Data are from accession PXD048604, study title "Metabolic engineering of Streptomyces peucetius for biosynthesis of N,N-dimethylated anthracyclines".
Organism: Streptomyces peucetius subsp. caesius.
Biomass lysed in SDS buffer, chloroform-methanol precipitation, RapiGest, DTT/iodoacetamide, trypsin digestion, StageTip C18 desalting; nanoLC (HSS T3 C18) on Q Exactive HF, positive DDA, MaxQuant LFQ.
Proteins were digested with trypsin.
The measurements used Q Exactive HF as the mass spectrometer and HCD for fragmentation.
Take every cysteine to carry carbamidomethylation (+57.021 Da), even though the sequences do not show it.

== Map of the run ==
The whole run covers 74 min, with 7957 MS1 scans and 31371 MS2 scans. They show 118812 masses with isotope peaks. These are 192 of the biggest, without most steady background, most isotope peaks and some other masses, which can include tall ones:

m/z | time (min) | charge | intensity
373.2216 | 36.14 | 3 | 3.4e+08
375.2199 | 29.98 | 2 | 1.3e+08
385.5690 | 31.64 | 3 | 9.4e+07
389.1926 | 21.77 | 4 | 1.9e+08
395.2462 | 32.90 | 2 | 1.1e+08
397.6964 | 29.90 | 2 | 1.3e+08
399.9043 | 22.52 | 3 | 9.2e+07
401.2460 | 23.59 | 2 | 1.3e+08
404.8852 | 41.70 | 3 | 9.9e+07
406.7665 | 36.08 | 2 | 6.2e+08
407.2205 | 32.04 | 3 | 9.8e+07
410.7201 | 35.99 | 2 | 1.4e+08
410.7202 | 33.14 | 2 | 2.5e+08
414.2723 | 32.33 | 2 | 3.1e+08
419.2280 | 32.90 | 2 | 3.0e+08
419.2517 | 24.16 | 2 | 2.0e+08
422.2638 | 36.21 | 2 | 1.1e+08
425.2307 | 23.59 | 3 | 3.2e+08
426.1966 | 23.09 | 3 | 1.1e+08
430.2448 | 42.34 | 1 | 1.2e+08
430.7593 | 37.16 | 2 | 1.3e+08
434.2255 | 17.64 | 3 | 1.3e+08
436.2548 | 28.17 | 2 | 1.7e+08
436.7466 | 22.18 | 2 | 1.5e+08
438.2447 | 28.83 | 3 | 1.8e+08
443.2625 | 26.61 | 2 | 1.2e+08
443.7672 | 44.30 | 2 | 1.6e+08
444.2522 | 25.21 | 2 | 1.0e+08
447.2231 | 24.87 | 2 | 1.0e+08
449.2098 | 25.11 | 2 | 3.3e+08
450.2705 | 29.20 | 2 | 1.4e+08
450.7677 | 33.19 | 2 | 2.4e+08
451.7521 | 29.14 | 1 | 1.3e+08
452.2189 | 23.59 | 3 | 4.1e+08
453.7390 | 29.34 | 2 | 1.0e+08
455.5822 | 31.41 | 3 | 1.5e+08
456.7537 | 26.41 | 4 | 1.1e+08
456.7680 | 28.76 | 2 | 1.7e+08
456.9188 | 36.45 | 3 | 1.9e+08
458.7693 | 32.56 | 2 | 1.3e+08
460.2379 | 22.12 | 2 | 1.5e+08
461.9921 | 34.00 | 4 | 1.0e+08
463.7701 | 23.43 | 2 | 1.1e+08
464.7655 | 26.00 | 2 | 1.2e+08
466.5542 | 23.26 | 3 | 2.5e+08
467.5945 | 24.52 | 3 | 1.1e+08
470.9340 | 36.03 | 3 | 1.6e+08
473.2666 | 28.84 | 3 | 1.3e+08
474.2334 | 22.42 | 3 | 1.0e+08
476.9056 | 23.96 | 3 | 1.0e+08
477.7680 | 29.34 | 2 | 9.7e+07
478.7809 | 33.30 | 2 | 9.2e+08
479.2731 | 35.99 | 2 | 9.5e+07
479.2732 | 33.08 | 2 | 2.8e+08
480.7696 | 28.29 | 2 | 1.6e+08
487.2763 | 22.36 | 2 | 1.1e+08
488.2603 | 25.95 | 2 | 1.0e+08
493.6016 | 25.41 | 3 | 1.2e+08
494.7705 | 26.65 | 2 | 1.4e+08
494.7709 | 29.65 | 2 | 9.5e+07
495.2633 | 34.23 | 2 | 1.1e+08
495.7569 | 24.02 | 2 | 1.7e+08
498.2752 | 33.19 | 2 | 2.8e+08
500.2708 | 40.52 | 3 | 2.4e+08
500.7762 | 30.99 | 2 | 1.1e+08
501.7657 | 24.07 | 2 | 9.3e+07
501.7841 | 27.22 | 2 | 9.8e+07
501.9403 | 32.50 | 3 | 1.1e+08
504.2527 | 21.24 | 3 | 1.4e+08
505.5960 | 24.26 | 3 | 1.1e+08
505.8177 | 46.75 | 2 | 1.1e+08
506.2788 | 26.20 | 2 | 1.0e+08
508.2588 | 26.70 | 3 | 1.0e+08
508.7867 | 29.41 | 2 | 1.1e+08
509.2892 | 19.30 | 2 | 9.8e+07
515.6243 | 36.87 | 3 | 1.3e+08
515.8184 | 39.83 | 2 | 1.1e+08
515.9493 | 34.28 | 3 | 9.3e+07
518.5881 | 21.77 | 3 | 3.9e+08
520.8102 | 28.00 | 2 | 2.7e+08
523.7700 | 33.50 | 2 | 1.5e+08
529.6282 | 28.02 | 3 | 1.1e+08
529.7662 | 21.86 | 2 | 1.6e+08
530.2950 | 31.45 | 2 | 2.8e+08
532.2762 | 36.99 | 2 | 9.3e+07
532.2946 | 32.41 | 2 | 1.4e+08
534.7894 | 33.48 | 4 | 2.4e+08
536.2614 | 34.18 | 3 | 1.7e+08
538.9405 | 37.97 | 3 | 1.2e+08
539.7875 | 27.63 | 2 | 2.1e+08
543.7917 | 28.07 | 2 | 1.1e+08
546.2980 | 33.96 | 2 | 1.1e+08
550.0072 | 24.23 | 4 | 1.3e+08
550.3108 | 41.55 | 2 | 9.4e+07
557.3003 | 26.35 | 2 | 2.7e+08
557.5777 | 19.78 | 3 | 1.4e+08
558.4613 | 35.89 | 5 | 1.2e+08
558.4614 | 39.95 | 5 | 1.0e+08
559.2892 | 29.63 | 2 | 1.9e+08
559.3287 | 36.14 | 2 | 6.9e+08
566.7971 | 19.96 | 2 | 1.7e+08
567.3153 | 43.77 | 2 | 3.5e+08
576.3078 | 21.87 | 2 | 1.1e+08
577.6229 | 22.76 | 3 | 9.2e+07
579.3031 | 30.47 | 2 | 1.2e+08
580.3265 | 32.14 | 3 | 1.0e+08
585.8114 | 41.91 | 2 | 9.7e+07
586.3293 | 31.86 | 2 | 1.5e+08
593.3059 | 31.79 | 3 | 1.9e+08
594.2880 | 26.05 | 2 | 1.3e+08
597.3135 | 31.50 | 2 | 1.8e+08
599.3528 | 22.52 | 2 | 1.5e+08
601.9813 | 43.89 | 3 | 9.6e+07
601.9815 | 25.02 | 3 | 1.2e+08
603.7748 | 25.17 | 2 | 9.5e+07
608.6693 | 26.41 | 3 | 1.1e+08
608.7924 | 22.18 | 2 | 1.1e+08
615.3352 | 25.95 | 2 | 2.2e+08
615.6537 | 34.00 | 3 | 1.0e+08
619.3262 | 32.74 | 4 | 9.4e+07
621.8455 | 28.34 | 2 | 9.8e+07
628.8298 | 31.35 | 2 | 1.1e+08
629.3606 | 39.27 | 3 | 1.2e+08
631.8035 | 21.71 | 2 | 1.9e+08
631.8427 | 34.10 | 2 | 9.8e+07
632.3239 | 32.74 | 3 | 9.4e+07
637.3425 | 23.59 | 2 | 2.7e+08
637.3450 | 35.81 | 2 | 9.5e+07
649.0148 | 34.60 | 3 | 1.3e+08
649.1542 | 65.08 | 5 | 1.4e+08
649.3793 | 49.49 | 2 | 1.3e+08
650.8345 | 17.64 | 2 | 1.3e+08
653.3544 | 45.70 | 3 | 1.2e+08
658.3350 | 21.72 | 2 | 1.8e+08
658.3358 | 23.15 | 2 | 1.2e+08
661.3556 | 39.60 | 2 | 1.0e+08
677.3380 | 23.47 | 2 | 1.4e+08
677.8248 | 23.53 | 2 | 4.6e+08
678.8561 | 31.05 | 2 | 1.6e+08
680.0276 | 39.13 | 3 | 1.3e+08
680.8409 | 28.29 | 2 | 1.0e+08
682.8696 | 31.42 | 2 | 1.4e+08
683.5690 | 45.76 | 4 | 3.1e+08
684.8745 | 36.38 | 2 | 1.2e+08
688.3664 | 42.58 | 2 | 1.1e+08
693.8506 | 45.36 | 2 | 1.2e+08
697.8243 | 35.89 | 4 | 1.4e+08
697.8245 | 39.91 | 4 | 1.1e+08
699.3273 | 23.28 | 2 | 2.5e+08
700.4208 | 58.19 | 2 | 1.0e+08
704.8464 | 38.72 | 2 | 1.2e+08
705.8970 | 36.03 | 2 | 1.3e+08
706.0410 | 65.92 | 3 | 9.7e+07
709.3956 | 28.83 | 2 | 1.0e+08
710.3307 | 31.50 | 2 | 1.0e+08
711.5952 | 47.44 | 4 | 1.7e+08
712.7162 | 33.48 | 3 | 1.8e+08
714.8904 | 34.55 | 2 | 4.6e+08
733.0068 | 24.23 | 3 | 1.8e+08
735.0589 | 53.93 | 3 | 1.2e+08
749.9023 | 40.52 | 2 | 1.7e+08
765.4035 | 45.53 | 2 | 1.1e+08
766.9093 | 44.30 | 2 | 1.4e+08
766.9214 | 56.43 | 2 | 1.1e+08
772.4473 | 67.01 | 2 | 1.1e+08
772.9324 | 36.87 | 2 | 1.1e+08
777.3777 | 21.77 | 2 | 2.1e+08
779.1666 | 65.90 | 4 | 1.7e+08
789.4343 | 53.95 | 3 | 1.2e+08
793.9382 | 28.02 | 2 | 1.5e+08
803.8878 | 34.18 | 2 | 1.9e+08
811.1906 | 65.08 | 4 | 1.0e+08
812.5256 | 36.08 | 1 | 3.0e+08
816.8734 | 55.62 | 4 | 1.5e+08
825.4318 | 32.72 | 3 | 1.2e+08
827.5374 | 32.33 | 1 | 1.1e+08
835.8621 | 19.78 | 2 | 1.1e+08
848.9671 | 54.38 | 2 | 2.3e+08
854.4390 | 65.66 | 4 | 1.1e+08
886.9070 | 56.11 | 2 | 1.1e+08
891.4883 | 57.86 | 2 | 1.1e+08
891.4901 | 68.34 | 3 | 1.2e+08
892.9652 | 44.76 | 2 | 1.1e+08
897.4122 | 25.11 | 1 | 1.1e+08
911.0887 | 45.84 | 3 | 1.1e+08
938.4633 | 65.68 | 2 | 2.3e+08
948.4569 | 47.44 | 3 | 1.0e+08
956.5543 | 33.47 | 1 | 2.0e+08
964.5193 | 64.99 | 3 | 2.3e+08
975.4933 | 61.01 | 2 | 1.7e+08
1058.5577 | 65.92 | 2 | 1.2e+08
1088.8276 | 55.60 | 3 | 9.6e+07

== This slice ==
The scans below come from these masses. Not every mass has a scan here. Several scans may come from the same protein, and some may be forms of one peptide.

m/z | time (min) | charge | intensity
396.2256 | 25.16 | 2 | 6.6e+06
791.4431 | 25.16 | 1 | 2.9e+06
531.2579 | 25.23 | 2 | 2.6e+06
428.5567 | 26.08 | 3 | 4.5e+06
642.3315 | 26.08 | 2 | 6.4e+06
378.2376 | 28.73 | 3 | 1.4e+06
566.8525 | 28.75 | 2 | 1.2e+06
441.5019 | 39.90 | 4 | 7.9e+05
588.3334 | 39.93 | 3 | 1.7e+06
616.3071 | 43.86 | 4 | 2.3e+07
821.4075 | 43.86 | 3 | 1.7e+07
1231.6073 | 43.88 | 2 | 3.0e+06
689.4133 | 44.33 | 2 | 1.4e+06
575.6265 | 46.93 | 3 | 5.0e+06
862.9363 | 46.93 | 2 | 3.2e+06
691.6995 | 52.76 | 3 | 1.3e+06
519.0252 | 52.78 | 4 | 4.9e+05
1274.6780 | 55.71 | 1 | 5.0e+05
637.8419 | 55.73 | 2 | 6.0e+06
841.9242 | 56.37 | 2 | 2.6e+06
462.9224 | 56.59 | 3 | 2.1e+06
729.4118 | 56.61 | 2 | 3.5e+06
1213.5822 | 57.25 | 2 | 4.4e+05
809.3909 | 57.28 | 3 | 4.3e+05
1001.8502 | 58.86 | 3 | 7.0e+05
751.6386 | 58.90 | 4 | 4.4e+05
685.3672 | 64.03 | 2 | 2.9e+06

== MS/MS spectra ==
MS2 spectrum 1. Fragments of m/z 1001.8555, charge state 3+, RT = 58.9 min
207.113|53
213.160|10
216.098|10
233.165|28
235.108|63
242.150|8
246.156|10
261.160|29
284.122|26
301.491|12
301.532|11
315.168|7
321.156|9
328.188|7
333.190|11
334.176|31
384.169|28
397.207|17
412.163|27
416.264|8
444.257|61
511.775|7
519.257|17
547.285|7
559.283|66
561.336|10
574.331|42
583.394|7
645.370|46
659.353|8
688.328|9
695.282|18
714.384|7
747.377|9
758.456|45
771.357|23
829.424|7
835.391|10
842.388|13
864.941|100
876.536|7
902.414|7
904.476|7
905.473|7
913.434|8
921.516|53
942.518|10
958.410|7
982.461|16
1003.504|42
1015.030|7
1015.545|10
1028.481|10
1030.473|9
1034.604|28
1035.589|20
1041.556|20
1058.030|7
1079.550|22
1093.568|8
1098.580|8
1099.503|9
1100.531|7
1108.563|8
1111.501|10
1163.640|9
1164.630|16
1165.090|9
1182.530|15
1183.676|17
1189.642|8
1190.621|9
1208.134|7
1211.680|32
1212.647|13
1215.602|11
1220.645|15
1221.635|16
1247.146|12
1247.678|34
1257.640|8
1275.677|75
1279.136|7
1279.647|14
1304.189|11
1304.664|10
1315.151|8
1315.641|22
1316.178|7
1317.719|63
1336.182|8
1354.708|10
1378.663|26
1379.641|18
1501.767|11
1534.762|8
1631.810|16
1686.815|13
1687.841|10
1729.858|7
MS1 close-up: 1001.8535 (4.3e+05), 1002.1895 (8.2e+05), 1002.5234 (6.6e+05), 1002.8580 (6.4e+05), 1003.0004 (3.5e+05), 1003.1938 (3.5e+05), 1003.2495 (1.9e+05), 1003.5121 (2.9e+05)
Interpreted peaks:
- 246.156: y2 +AR
- 416.264: y4 +GL
- 574.331: y6 +GT
- 645.370: y7 +A
- 758.456: y8 +I
- 921.516: y9 +Y
- 1034.604: y10 +L
- 1163.640: y11 +E
- 1220.645: y12 +G
- 1317.719: y13 +P
- 659.353: y13(2+)
- 1534.762: y15 +GC
- 1631.810: y16 +P
- 864.941: y17(2+) +P
- 1221.635: y23(2+)
- 1279.136: y24(2+) +D
- 235.108: b2 +AY
- 334.176: b3 +V
- 1079.550: b9
- 1275.677: b11 +PV
- 1686.815: b15
- 1215.602: b22(2+)
- 904.476: y9-17
- 905.473: y18-18(2+)
- 1189.642: y23-64(2+)
- 1212.647: y23-18(2+)
- 1247.146: y24-64(2+)
- 1211.680: b11-64
- 1354.708: b12-18
- 835.391: b15-17(2+)
- 207.113: a2
- 1247.678: a11
- 213.160: int. VL
- 216.098: int. GTG
- 242.150: int. IAG
- 284.122: int. PGE
- 328.188: int. VLD
- 397.207: int. PGEL
- 412.163: int. PPGC
- 1279.647: y24(2+) M+1
Proposed sequence: AYVLDTM(ox)LRPVPPGCPGELYIAGTGLAR
Probability correct: 0.99

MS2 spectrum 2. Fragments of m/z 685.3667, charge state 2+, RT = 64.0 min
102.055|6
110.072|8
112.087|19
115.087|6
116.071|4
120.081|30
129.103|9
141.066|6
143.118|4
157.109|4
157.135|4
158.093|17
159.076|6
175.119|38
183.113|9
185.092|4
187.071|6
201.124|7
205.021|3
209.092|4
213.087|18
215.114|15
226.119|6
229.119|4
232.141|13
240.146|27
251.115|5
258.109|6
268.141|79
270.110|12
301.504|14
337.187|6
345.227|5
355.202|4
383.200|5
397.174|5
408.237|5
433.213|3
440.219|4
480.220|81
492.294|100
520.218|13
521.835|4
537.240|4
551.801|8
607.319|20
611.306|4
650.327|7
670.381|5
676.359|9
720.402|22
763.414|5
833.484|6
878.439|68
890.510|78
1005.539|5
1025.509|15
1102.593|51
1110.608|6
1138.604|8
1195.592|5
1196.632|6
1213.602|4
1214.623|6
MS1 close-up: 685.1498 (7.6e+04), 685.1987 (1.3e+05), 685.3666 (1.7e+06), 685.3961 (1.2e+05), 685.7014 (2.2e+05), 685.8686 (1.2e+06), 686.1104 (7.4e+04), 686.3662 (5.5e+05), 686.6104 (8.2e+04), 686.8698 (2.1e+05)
Interpreted peaks:
- 175.119: y1 +R
- 232.141: y2 +G
- 345.227: y3 +L
- 492.294: y4 +F
- 607.319: y5 +D
- 720.402: y6 +L
- 833.484: y7 +L
- 890.510: y8 +G
- 1005.539: y9 +D
- 1102.593: y10 +P
- 551.801: y10(2+)
- 268.141: b2 +(pyro)-QR
- 480.220: b4 +PD
- 537.240: b5 +G
- 650.327: b6 +L
- 763.414: b7 +L
- 878.439: b8 +D
- 1025.509: b9 +F
- 1138.604: b10 +L
- 157.109: y1-18
- 158.093: y1-17
- 215.114: y2-17
- 251.115: b2-17
- 520.218: b5-17
- 240.146: a2
- 676.359: precursor-18(2+)
- 185.092: int. PD-28
- 201.124: int. LD-28
- 213.087: int. PD
- 229.119: int. LD
- 270.110: int. PDG
- 611.306: int. PDGLLD
- 112.087: imm(R-17)
- 120.081: imm(F)
Proposed sequence: (pyro)-QRPDGLLDFLGR
Probability correct: 0.99

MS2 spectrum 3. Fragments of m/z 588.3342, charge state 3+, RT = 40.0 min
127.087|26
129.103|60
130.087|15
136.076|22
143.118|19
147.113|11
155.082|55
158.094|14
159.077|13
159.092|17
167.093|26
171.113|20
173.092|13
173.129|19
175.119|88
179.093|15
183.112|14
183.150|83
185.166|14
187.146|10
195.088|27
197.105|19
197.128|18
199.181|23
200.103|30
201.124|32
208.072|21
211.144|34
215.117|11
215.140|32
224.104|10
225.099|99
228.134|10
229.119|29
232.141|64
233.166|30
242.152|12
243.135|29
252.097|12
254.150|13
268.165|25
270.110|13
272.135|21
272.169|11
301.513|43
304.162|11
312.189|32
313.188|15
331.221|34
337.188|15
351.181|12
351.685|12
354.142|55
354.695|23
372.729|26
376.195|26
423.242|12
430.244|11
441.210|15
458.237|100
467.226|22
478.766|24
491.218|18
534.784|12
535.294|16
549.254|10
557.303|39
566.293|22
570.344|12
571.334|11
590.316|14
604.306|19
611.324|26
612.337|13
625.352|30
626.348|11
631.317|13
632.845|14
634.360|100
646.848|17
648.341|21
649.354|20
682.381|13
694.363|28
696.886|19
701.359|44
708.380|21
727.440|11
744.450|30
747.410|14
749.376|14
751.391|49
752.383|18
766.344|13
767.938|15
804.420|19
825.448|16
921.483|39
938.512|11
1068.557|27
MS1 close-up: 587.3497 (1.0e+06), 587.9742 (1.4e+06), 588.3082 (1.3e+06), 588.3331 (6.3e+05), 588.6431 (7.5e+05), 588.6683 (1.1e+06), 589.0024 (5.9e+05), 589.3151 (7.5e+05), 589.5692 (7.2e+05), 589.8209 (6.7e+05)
Interpreted peaks:
- 175.119: y1 +R
- 331.221: y2 +R
- 744.450: y6
- 372.729: y6(2+)
- 430.244: y7(2+) +N(deam)
- 478.766: y8(2+) +P
- 634.360: y11(2+) +PLT
- 767.938: y14(2+) +GPL
- 825.448: y15(2+) +D
- 229.119: b2 +LD
- 158.094: y1-17
- 215.117: y3-17(2+)
- 938.512: y8-18
- 625.352: y11-18(2+)
- 682.381: y12-17(2+)
- 708.380: b14-17(2+)
- 201.124: a2
- 268.165: int. GPL
- 270.110: int. DGP
Proposed sequence: LDGPLPLTPN(deam)GKLDRR
Probability correct: 0.99

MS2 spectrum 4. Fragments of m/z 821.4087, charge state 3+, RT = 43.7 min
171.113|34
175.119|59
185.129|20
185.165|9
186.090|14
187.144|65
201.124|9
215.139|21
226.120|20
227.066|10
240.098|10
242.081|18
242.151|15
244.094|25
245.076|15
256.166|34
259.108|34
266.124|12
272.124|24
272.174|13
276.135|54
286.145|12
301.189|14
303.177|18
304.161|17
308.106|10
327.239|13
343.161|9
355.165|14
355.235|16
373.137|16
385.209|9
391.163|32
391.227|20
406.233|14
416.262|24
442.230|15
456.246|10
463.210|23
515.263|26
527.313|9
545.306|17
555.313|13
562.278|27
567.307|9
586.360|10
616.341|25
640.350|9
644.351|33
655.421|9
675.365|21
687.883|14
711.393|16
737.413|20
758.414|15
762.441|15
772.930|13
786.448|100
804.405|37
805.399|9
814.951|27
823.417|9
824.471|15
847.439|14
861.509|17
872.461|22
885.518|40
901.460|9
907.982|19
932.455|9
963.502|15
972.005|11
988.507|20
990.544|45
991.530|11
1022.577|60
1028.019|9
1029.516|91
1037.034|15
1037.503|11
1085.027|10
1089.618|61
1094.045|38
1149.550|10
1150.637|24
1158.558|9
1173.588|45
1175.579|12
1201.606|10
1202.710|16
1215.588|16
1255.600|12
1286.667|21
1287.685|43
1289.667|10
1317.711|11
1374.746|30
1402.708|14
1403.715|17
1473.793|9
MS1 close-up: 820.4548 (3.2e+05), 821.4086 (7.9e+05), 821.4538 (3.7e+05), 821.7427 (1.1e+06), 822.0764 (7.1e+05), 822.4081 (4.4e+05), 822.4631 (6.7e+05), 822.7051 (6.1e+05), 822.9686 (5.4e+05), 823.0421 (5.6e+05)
Interpreted peaks:
- 175.119: y1 +R
- 303.177: y2 +Q
- 416.262: y3 +I
- 545.306: y4 +E
- 616.341: y5 +A
- 786.448: y7 +GL
- 885.518: y8 +V
- 1022.577: y9 +H
- 1150.637: y10 +Q
- 1287.685: y11 +H
- 644.351: y11(2+)
- 758.414: y13(2+) +LD
- 814.951: y14(2+) +L
- 872.461: y15(2+) +D
- 907.982: y16(2+) +A
- 972.005: y17(2+) +Q
- 1094.045: y19(2+) +DE
- 276.135: b2 +FQ
- 391.163: b3 +D
- 567.307: y10-17(2+)
- 963.502: y17-17(2+)
- 1028.019: y18-17(2+)
- 259.108: b2-17
- 242.151: int. GLA
- 373.137: int. QDE
- 442.230: int. AEIQ
Proposed sequence: FQDEQADLLDHQHVGLAEIQR
Probability correct: 0.99
Likely also present: LAAVLGQSAEDQVAIR (2+), giving b2 185.129, b3 256.166, b4 355.235, y9 988.507, y11 1173.588, y12 1286.667

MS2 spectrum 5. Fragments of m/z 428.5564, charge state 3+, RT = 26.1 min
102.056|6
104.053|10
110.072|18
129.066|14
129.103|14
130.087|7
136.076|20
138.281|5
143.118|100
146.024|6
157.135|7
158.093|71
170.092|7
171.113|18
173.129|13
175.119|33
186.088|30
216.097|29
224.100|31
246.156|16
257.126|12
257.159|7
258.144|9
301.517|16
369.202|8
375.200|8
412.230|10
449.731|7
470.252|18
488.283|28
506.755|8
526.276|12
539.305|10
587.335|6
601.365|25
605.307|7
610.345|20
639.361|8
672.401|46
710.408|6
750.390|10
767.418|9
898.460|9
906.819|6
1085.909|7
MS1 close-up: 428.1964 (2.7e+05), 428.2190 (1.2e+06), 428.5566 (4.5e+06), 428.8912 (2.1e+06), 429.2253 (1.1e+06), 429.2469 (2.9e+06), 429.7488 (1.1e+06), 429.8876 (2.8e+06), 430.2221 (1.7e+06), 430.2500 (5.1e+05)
Interpreted peaks:
- 412.230: y3 +HQK
- 526.276: y4 +N
- 639.361: y5 +L
- 767.418: y6 +Q
- 898.460: y7 +M
- 449.731: y7(2+)
- 506.755: y8(2+) +N
- 171.113: b2 +GL
- 129.103: y1-18
- 130.087: y1-17
- 258.144: y2-17
- 750.390: y6-17
- 605.307: y10-17(2+)
- 143.118: a2
- 104.053: imm(M)
- 110.072: imm(H)
Proposed sequence: GLTNMQLNHQK
Probability correct: 0.99

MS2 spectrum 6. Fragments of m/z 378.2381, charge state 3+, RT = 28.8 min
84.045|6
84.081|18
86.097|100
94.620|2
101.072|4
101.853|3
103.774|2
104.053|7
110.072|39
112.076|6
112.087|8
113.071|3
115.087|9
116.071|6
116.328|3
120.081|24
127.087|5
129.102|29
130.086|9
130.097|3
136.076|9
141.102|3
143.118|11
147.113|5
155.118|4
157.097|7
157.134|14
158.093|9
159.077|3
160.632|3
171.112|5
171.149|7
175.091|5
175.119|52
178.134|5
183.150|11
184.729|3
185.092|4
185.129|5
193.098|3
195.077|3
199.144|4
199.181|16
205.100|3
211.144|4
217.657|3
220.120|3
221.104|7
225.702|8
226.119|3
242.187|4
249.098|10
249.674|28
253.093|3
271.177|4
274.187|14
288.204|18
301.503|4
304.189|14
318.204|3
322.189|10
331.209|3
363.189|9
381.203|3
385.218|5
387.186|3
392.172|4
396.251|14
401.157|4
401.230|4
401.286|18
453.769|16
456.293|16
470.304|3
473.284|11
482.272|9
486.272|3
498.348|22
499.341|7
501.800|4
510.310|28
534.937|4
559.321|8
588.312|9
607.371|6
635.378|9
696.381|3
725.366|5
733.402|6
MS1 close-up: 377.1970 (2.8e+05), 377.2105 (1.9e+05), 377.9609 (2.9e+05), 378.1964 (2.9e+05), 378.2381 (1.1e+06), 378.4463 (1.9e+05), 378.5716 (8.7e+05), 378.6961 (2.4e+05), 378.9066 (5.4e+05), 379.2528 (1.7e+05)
Interpreted peaks:
- 175.119: y1 +R
- 288.204: y2 +L
- 401.286: y3 +L
- 249.674: y4(2+) +P
- 318.204: y5(2+) +H
- 396.251: y6(2+) +R
- 453.769: y7(2+) +D
- 510.310: y8(2+) +L
- 158.093: y1-17
- 271.177: y2-17
- 501.800: y8-17(2+)
- 199.181: a2
- 183.150: int. PL-28
- 211.144: int. PL
- 385.218: int. LDR
- 86.097: imm(L/I)
- 110.072: imm(H)
- 112.087: imm(R-17)
Proposed sequence: LLDRHPLLR
Probability correct: 0.99

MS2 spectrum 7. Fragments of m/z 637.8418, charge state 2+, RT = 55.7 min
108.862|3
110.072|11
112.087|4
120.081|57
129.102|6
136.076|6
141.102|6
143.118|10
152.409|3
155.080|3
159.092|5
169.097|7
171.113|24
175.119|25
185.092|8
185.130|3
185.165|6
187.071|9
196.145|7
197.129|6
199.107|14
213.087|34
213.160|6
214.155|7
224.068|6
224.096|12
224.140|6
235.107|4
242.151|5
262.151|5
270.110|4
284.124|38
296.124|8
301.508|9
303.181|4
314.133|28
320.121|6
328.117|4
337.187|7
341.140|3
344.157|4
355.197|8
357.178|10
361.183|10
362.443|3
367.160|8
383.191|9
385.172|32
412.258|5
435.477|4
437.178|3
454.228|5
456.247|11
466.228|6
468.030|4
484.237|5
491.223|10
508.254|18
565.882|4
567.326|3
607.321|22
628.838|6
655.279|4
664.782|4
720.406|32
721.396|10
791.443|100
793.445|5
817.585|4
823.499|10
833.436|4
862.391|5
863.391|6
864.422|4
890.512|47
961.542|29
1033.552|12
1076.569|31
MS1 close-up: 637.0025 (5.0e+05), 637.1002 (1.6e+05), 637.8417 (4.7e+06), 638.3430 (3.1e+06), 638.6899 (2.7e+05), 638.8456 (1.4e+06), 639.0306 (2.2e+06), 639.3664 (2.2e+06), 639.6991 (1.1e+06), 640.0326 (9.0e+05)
Interpreted peaks:
- 175.119: y1 +R
- 361.183: y3 +GE
- 508.254: y4 +F
- 607.321: y5 +V
- 720.406: y6 +L
- 791.443: y7 +A
- 890.512: y8 +V
- 961.542: y9 +A
- 1076.569: y10 +D
- 199.107: b2 +TP
- 314.133: b3 +D
- 385.172: b4 +A
- 484.237: b5 +V
- 344.157: y3-17
- 491.223: y4-17
- 296.124: b3-18
- 367.160: b4-18
- 466.228: b5-18
- 171.113: a2
- 357.178: a4
- 456.247: a5
- 628.838: precursor-18(2+)
- 185.092: int. PD-28
- 185.130: int. AL
- 185.165: int. LV-28
- 187.071: int. DA
- 213.087: int. PD
- 213.160: int. LV
- 242.151: int. AVA
- 284.124: int. PDA
- 383.191: int. PDAV
- 454.228: int. PDAVA
- 112.087: imm(R-17)
- 120.081: imm(F)
Proposed sequence: TPDAVALVFGER
Probability correct: 0.99

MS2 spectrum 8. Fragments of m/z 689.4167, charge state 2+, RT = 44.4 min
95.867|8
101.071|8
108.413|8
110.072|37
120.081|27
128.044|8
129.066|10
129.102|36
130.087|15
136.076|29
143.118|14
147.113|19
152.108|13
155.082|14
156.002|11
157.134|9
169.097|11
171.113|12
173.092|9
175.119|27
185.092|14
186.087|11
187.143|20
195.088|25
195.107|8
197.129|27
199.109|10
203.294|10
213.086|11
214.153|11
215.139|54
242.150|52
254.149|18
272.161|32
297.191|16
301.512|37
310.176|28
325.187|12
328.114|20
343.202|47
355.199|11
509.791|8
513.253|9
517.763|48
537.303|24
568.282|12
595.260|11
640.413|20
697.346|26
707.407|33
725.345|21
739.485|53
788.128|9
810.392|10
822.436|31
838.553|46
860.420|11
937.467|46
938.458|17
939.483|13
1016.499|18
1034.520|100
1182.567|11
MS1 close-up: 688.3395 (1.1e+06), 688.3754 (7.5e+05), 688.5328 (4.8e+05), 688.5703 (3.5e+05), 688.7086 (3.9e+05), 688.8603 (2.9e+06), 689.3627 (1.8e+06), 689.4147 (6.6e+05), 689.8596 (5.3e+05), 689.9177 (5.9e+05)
Interpreted peaks:
- 175.119: y1 +R
- 640.413: y6
- 739.485: y7 +V
- 838.553: y8 +V
- 129.066: b2 +GA
- 186.087: b3 +G
- 101.071: a2
Proposed sequence: GAGPEKVVALALPR
Probability correct: 0.90

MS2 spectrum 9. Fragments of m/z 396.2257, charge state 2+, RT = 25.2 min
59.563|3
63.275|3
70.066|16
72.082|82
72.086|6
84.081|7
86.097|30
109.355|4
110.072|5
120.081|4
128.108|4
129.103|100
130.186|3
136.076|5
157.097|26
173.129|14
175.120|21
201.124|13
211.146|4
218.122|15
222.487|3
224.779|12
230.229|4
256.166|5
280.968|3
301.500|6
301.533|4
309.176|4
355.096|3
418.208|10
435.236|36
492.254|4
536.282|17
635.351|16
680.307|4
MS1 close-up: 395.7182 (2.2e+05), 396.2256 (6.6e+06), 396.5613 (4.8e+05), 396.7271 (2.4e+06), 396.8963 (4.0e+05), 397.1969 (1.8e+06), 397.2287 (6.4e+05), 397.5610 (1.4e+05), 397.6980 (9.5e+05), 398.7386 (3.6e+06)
Interpreted peaks:
- 175.120: y1 +R
- 435.236: y3 +PY
- 536.282: y4 +T
- 635.351: y5 +V
- 157.097: b2 +GV
- 256.166: b3 +V
- 418.208: y3-17
- 309.176: y5-18(2+)
- 129.103: a2
- 173.129: int. VT-28
- 201.124: int. VT
- 70.066: imm(P)
- 72.082: imm(V)
- 136.076: imm(Y)
Proposed sequence: GVVTPYR
Probability correct: 0.98

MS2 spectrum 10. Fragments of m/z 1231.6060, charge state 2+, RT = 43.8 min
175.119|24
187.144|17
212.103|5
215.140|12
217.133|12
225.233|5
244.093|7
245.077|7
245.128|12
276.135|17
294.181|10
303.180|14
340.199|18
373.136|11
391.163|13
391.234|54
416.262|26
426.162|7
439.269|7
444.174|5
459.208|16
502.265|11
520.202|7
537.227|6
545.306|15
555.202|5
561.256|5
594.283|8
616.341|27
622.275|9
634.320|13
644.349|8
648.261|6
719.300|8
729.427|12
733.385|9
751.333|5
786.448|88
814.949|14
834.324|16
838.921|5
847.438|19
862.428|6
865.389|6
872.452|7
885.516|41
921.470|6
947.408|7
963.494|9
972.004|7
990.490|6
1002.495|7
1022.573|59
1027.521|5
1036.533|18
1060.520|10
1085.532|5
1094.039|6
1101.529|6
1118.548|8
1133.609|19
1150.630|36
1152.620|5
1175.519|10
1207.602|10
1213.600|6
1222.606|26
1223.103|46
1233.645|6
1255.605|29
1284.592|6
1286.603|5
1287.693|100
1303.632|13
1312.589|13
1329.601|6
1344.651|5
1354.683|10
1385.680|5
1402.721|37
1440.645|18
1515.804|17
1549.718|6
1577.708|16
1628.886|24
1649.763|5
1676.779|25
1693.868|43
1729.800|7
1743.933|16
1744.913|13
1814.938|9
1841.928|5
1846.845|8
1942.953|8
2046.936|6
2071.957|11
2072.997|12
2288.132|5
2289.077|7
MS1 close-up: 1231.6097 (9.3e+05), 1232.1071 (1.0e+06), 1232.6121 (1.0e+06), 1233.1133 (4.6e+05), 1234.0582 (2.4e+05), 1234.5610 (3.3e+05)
Same neutral mass as scan 4, in a different charge state and at about the same time. Recurring here: that scan's y9, y10, y11, y11(2+), y14(2+), y15(2+), y17(2+) and y19(2+).
Interpreted peaks:
- 175.119: y1 +R
- 303.180: y2 +Q
- 416.262: y3 +I
- 545.306: y4 +E
- 616.341: y5 +A
- 729.427: y6 +L
- 786.448: y7 +G
- 885.516: y8 +V
- 1022.573: y9 +H
- 1150.630: y10 +Q
- 1287.693: y11 +H
- 644.349: y11(2+)
- 1402.721: y12 +D
- 1515.804: y13 +L
- 1628.886: y14 +L
- 814.949: y14(2+)
- 1743.933: y15 +D
- 872.452: y15(2+)
- 1814.938: y16 +A
- 972.004: y17(2+) +Q
- 1036.533: y18(2+) +E
- 1094.039: y19(2+) +D
- 276.135: b2 +FQ
- 391.163: b3 +D
- 520.202: b4 +E
- 648.261: b5 +Q
- 719.300: b6 +A
- 834.324: b7 +D
- 947.408: b8 +L
- 1175.519: b10 +LD
- 1312.589: b11 +H
- 1440.645: b12 +Q
- 1577.708: b13 +H
- 1676.779: b14 +V
- 1846.845: b16 +GL
- 2046.936: b18 +AE
- 2288.132: b20 +IQ
- 1133.609: y10-17
- 1385.680: y12-17
- 963.494: y17-17(2+)
- 1027.521: y18-18(2+)
- 1085.532: y19-17(2+)
- 1284.592: a11
- 1222.606: precursor-18(2+)
- 1223.103: precursor-17(2+)
- 244.093: int. QD
- 245.077: int. DE
- 373.136: int. QDE
- 444.174: int. DEQA
Proposed sequence: FQDEQADLLDHQHVGLAEIQR
Probability correct: 0.99

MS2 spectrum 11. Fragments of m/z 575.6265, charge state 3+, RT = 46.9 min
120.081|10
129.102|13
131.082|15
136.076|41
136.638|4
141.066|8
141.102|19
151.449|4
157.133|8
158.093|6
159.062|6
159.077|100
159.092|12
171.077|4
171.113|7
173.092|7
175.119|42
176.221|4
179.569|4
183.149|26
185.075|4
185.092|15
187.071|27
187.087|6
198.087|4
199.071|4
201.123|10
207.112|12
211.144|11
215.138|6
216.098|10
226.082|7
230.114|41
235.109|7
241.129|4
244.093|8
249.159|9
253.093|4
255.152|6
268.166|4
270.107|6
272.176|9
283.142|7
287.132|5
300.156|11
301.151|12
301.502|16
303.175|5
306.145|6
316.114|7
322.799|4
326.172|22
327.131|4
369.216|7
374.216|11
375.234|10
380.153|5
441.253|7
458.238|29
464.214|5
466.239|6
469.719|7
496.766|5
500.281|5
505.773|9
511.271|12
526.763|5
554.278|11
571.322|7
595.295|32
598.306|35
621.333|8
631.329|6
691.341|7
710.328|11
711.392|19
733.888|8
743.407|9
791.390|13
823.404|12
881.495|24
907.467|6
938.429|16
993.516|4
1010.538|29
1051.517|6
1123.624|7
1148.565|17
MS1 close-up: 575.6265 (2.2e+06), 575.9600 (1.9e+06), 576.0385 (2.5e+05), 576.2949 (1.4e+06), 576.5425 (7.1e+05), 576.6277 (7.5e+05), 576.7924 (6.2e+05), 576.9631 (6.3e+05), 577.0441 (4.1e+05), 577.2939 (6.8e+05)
Interpreted peaks:
- 175.119: y1 +R
- 458.238: y4 +PAD
- 595.295: y5 +H
- 710.328: y6 +D
- 823.404: y7 +L
- 938.429: y8 +D
- 469.719: y8(2+)
- 1051.517: y9 +L
- 1148.565: y10 +P
- 631.329: y11(2+) +L
- 159.077: b2 +TG
- 230.114: b3 +A
- 301.151: b4 +A
- 464.214: b5 +Y
- 158.093: y1-17
- 141.066: b2-18
- 283.142: b4-18
- 131.082: a2
- 306.145: int. AAY
- 326.172: int. PLD
- 691.341: int. PLDLDH
- 136.076: imm(Y)
Proposed sequence: TGAAYLPLDLDHPADR
Probability correct: 0.99

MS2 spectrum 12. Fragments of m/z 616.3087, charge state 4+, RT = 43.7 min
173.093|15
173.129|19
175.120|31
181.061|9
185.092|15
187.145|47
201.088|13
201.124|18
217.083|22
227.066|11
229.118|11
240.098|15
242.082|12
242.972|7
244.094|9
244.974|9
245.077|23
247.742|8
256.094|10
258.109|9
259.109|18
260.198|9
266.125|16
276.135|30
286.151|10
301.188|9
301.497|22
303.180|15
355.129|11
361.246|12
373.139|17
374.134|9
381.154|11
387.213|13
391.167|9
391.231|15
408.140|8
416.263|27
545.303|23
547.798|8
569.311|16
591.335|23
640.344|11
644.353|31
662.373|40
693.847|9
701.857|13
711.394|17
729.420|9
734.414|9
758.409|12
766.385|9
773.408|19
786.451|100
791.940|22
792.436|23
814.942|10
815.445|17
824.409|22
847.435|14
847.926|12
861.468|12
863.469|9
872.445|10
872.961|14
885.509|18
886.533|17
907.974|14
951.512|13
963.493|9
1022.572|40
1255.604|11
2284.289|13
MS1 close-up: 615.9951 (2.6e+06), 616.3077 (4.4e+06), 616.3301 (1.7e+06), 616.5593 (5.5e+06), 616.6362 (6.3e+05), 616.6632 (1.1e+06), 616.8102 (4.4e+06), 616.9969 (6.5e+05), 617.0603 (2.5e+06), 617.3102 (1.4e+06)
The same neutral mass as scan 4, in a different charge state and at about the same time. Shared peaks include that scan's y7, y8, y9, y11(2+), y13(2+), y14(2+), y15(2+) and y16(2+).
Interpreted peaks:
- 175.120: y1 +R
- 303.180: y2 +Q
- 416.263: y3 +I
- 545.303: y4 +E
- 729.420: y6 +LA
- 786.451: y7 +G
- 885.509: y8 +V
- 1022.572: y9 +H
- 644.353: y11(2+) +HQ
- 701.857: y12(2+) +D
- 758.409: y13(2+) +L
- 814.942: y14(2+) +L
- 872.445: y15(2+) +D
- 907.974: y16(2+) +A
- 276.135: b2 +FQ
- 391.167: b3 +D
- 286.151: y2-17
- 863.469: y15-18(2+)
- 963.493: y17-17(2+)
- 259.109: b2-17
- 374.134: b3-17
- 381.154: int. DHQ
- 815.445: y14(2+) M+1
Proposed sequence: FQDEQADLLDHQHVGLAEIQR
Probability correct: 0.99

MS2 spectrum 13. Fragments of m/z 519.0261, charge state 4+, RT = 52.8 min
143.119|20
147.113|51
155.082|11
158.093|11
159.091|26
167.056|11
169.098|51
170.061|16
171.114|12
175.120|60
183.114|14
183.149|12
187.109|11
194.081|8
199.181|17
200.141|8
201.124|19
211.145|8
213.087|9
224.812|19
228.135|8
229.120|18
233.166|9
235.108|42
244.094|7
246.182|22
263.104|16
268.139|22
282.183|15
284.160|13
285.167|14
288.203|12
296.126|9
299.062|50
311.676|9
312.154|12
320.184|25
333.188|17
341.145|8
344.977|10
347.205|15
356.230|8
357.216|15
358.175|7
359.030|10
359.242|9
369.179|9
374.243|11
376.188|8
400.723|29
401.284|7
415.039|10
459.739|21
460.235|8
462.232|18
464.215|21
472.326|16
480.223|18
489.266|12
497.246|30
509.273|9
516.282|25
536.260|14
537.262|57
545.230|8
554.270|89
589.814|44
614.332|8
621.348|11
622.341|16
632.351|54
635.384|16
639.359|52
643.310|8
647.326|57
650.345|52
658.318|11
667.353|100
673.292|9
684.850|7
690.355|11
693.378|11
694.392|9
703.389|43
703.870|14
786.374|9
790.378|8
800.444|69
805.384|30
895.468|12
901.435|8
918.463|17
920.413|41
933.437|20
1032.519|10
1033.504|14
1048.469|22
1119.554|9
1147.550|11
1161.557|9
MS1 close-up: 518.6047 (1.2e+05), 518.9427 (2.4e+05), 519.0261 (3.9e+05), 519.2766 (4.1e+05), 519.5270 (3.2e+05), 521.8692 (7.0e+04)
Interpreted peaks:
- 147.113: y1 +K
- 246.182: y2 +V
- 374.243: y3 +Q
- 489.266: y4 +D
- 918.463: y8
- 459.739: y8(2+)
- 516.282: y9(2+) +L
- 589.814: y10(2+) +F
- 647.326: y11(2+) +D
- 703.870: y12(2+) +L
- 285.167: b2 +QR
- 497.246: b4 +PD
- 554.270: b5 +G
- 667.353: b6 +L
- 895.468: b8 +LD
- 356.230: y3-18
- 357.216: y3-17
- 901.435: y8-17
- 268.139: b2-17
- 480.223: b4-17
- 536.260: b5-18
- 639.359: a6
- 376.188: int. LDF
Proposed sequence: QRPDGLLDFLGRTDDQVK
Probability correct: 0.99

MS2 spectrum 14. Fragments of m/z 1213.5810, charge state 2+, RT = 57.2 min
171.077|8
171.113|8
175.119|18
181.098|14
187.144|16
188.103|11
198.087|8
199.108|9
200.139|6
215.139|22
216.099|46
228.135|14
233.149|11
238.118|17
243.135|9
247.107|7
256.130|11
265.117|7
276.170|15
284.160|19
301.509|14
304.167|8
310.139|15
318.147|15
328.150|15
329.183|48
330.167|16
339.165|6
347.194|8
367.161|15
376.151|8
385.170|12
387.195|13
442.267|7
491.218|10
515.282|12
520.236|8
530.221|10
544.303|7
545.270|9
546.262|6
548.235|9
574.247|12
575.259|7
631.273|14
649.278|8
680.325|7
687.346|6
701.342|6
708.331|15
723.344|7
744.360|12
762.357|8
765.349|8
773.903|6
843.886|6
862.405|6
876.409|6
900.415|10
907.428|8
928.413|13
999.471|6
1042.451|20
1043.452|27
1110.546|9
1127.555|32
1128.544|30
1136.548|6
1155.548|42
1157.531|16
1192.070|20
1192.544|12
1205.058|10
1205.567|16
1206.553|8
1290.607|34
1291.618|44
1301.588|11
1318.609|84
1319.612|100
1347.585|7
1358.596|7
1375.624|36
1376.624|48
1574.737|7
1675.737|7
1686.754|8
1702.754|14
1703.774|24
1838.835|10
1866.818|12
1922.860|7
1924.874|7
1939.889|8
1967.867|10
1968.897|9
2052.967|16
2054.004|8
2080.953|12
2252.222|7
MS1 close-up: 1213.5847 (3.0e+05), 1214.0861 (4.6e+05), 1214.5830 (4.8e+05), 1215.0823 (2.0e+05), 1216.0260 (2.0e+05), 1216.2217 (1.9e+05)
Interpreted peaks:
- 233.149: y2 +TL
- 347.194: y3 +N
- 387.195: b3 +RTE
- 545.270: b5 +GT
- 708.331: b6 +Y
- 765.349: b7 +G
- 928.413: b8 +Y
- 1042.451: b9 +N
- 1155.548: b10 +L
- 1318.609: b11 +Y
- 1375.624: b12 +G
- 1702.754: b15 +PTE
- 215.139: y2-18
- 329.183: y3-18
- 330.167: y3-17
- 442.267: y4-18
- 544.303: y5-17
- 1301.588: b11-17
- 1358.596: b12-17
- 900.415: a8
- 1290.607: a11
- 1205.058: precursor-17(2+)
- 238.118: int. GPT-18
- 256.130: int. GPT
- 310.139: int. PTE-18
- 318.147: int. YGP
- 328.150: int. PTE
- 385.170: int. GPTE
- 1205.567: precursor-17(2+) M+1
- 1291.618: a11 M+1
- 1319.612: b11 M+1
- 1376.624: b12 M+1
Proposed sequence: RTEGTYGYNLYGPTEYTINTL
Probability correct: 0.99

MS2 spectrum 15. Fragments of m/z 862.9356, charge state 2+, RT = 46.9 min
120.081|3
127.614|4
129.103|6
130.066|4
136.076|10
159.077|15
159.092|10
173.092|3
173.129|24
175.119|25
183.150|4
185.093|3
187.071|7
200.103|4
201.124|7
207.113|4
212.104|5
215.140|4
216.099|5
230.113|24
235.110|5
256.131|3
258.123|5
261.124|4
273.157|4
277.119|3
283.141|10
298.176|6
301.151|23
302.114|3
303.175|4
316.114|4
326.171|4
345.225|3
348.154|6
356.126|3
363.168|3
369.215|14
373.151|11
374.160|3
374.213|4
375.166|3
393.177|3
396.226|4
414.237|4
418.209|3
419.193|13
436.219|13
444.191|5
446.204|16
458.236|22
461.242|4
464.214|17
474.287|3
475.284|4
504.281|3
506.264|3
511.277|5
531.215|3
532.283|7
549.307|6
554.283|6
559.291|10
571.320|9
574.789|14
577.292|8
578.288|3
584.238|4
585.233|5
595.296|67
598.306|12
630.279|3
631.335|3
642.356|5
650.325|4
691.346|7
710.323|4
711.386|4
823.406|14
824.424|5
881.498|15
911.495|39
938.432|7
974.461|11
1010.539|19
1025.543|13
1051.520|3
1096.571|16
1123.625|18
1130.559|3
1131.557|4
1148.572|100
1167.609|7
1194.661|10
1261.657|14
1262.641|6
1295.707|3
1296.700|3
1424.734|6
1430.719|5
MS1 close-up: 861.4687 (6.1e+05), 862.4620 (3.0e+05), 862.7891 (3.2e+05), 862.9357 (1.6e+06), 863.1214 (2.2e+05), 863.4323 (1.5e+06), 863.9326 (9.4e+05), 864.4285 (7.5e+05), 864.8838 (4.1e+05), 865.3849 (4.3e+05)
The same neutral mass as scan 11, in a different charge state and at about the same time. Shared peaks include scan 11's y4, y5, y6, y7, y8, y9, y10 and y11(2+).
Interpreted peaks:
- 175.119: y1 +R
- 458.236: y4 +PAD
- 595.296: y5 +H
- 710.323: y6 +D
- 823.406: y7 +L
- 938.432: y8 +D
- 1051.520: y9 +L
- 1148.572: y10 +P
- 574.789: y10(2+)
- 1261.657: y11 +L
- 631.335: y11(2+)
- 159.077: b2 +TG
- 230.113: b3 +A
- 301.151: b4 +A
- 464.214: b5 +Y
- 212.104: b3-18
- 283.141: b4-18
- 446.204: b5-18
- 559.291: b6-18
- 273.157: a4
- 436.219: a5
- 187.071: int. AD
- 200.103: int. GAA
- 207.113: int. AY-28
- 235.110: int. AY
- 326.171: int. PLD
- 363.168: int. GAAY
- 554.283: int. PLDLD
- 691.346: int. PLDLDH
- 136.076: imm(Y)
Proposed sequence: TGAAYLPLDLDHPADR
Probability correct: 0.99
Likely also present: WADWAANPATAPEAVR (2+), giving b2 258.123, y3 345.225, b3 373.151, y5 571.320, y6 642.356, y9 911.495, y10 1025.543, y11 1096.571, y12 1167.609

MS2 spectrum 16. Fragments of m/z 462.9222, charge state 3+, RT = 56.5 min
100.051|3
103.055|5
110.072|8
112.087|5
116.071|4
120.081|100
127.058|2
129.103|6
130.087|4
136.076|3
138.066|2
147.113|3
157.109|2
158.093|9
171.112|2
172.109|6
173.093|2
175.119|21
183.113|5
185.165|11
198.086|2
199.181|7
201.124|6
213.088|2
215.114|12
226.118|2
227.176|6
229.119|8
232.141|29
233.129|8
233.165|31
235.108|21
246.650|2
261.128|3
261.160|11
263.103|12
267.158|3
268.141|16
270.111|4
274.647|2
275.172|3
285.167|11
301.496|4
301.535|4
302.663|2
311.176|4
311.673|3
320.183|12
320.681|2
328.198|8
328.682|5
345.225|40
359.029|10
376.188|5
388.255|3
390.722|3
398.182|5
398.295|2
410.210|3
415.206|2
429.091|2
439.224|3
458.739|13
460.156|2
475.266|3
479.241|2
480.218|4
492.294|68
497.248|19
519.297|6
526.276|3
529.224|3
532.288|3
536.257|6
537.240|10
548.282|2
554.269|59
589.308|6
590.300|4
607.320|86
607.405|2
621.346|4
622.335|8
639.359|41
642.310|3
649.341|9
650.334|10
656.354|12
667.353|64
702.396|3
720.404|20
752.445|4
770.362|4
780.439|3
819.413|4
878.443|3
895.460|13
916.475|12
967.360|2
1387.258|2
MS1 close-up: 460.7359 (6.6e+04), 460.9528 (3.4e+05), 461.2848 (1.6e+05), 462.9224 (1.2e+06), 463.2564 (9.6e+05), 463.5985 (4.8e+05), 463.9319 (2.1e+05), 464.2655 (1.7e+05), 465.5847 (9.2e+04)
Relative to scan 2, the neutral mass is about 17.03 Da heavier. Shared peaks include scan 2's y1, y2, y3, y4, y5 and y6. Shifted by that mass: scan 2's b2 to 285.167, b4 to 497.248, b5 to 554.269, b6 to 667.353, b7 to 780.439.
Interpreted peaks:
- 175.119: y1 +R
- 232.141: y2 +G
- 345.225: y3 +L
- 492.294: y4 +F
- 246.650: y4(2+)
- 607.320: y5 +D
- 720.404: y6 +L
- 285.167: b2 +QR
- 497.248: b4 +PD
- 554.269: b5 +G
- 667.353: b6 +L
- 780.439: b7 +L
- 390.722: b7(2+)
- 895.460: b8 +D
- 157.109: y1-18
- 158.093: y1-17
- 215.114: y2-17
- 328.198: y3-17
- 475.266: y4-17
- 589.308: y5-18
- 590.300: y5-17
- 702.396: y6-18
- 267.158: b2-18
- 268.141: b2-17
- 479.241: b4-18
- 480.218: b4-17
- 536.257: b5-18
- 537.240: b5-17
- 649.341: b6-18
- 878.443: b8-17
- 526.276: a5
- 639.359: a6
- 752.445: a7
- 171.112: int. GL
- 199.181: int. LL-28
- 201.124: int. LD-28
- 213.088: int. PD
- 227.176: int. LL
- 229.119: int. LD
- 233.165: int. FL-28
- 235.108: int. DF-28
- 261.160: int. FL
- 263.103: int. DF
- 270.111: int. PDG
- 376.188: int. LDF
- 112.087: imm(R-17)
- 120.081: imm(F)
Proposed sequence: QRPDGLLDFLGR
Probability correct: 0.99

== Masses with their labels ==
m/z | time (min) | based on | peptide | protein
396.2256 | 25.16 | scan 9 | GVVTPYR | Amino acid adenylation domain-containing protein (A0ABY6IFC3)
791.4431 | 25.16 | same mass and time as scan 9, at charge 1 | GVVTPYR | Amino acid adenylation domain-containing protein (A0ABY6IFC3)
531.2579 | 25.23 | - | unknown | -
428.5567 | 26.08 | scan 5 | GLTNMQLNHQK | Amino acid adenylation domain-containing protein (A0ABY6IFC3)
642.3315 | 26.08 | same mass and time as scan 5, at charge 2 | GLTNMQLNHQK | Amino acid adenylation domain-containing protein (A0ABY6IFC3)
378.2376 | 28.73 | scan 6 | LLDRHPLLR | Amino acid adenylation domain-containing protein (A0ABY6IFC3)
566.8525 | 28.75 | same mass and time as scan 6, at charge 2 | LLDRHPLLR | Amino acid adenylation domain-containing protein (A0ABY6IFC3)
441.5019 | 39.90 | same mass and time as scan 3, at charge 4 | LDGPLPLTPN(deam)GKLDRR | Amino acid adenylation domain-containing protein (A0ABY6IFC3)
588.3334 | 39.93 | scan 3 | LDGPLPLTPN(deam)GKLDRR | Amino acid adenylation domain-containing protein (A0ABY6IFC3)
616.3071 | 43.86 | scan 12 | FQDEQADLLDHQHVGLAEIQR | -
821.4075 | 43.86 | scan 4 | FQDEQADLLDHQHVGLAEIQR | -
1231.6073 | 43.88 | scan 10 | FQDEQADLLDHQHVGLAEIQR | -
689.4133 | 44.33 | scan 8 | GAGPEKVVALALPR | Amino acid adenylation domain-containing protein (A0ABY6IFC3)
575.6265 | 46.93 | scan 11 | TGAAYLPLDLDHPADR | Amino acid adenylation domain-containing protein (A0ABY6IFC3)
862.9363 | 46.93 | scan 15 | TGAAYLPLDLDHPADR | Amino acid adenylation domain-containing protein (A0ABY6IFC3)
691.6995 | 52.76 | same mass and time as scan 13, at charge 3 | QRPDGLLDFLGRTDDQVK | Amino acid adenylation domain-containing protein (A0ABY6IFC3)
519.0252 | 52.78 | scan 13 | QRPDGLLDFLGRTDDQVK | Amino acid adenylation domain-containing protein (A0ABY6IFC3)
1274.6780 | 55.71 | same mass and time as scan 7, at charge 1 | TPDAVALVFGER | Amino acid adenylation domain-containing protein (A0ABY6IFC3)
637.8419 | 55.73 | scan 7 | TPDAVALVFGER | Amino acid adenylation domain-containing protein (A0ABY6IFC3)
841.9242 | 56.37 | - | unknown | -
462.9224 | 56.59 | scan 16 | QRPDGLLDFLGR | Amino acid adenylation domain-containing protein (A0ABY6IFC3)
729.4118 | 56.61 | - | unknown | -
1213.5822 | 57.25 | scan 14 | RTEGTYGYNLYGPTEYTINTL | Amino acid adenylation domain-containing protein (A0ABY6IFC3)
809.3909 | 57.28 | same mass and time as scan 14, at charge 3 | RTEGTYGYNLYGPTEYTINTL | Amino acid adenylation domain-containing protein (A0ABY6IFC3)
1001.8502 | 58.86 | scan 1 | AYVLDTM(ox)LRPVPPGCPGELYIAGTGLAR | Amino acid adenylation domain-containing protein (A0ABY6IFC3)
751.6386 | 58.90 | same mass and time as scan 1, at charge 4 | AYVLDTM(ox)LRPVPPGCPGELYIAGTGLAR | Amino acid adenylation domain-containing protein (A0ABY6IFC3)
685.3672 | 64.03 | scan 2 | (pyro)-QRPDGLLDFLGR | Amino acid adenylation domain-containing protein (A0ABY6IFC3)

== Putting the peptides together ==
- Scans 1, 2, 3, 5, 6, 7, 8, 9, 11, 13, 14, 15 and 16: 11 peptides of Amino acid adenylation domain-containing protein (OGH68_30815, A0ABY6IFC3). These scans cover residues 936-951, 1103-1111, 2642-2653, 2675-2688, 2702-2717, 2804-2821, 2935-2955, 2976-3003 and 3037-3054 of its 4747 residues.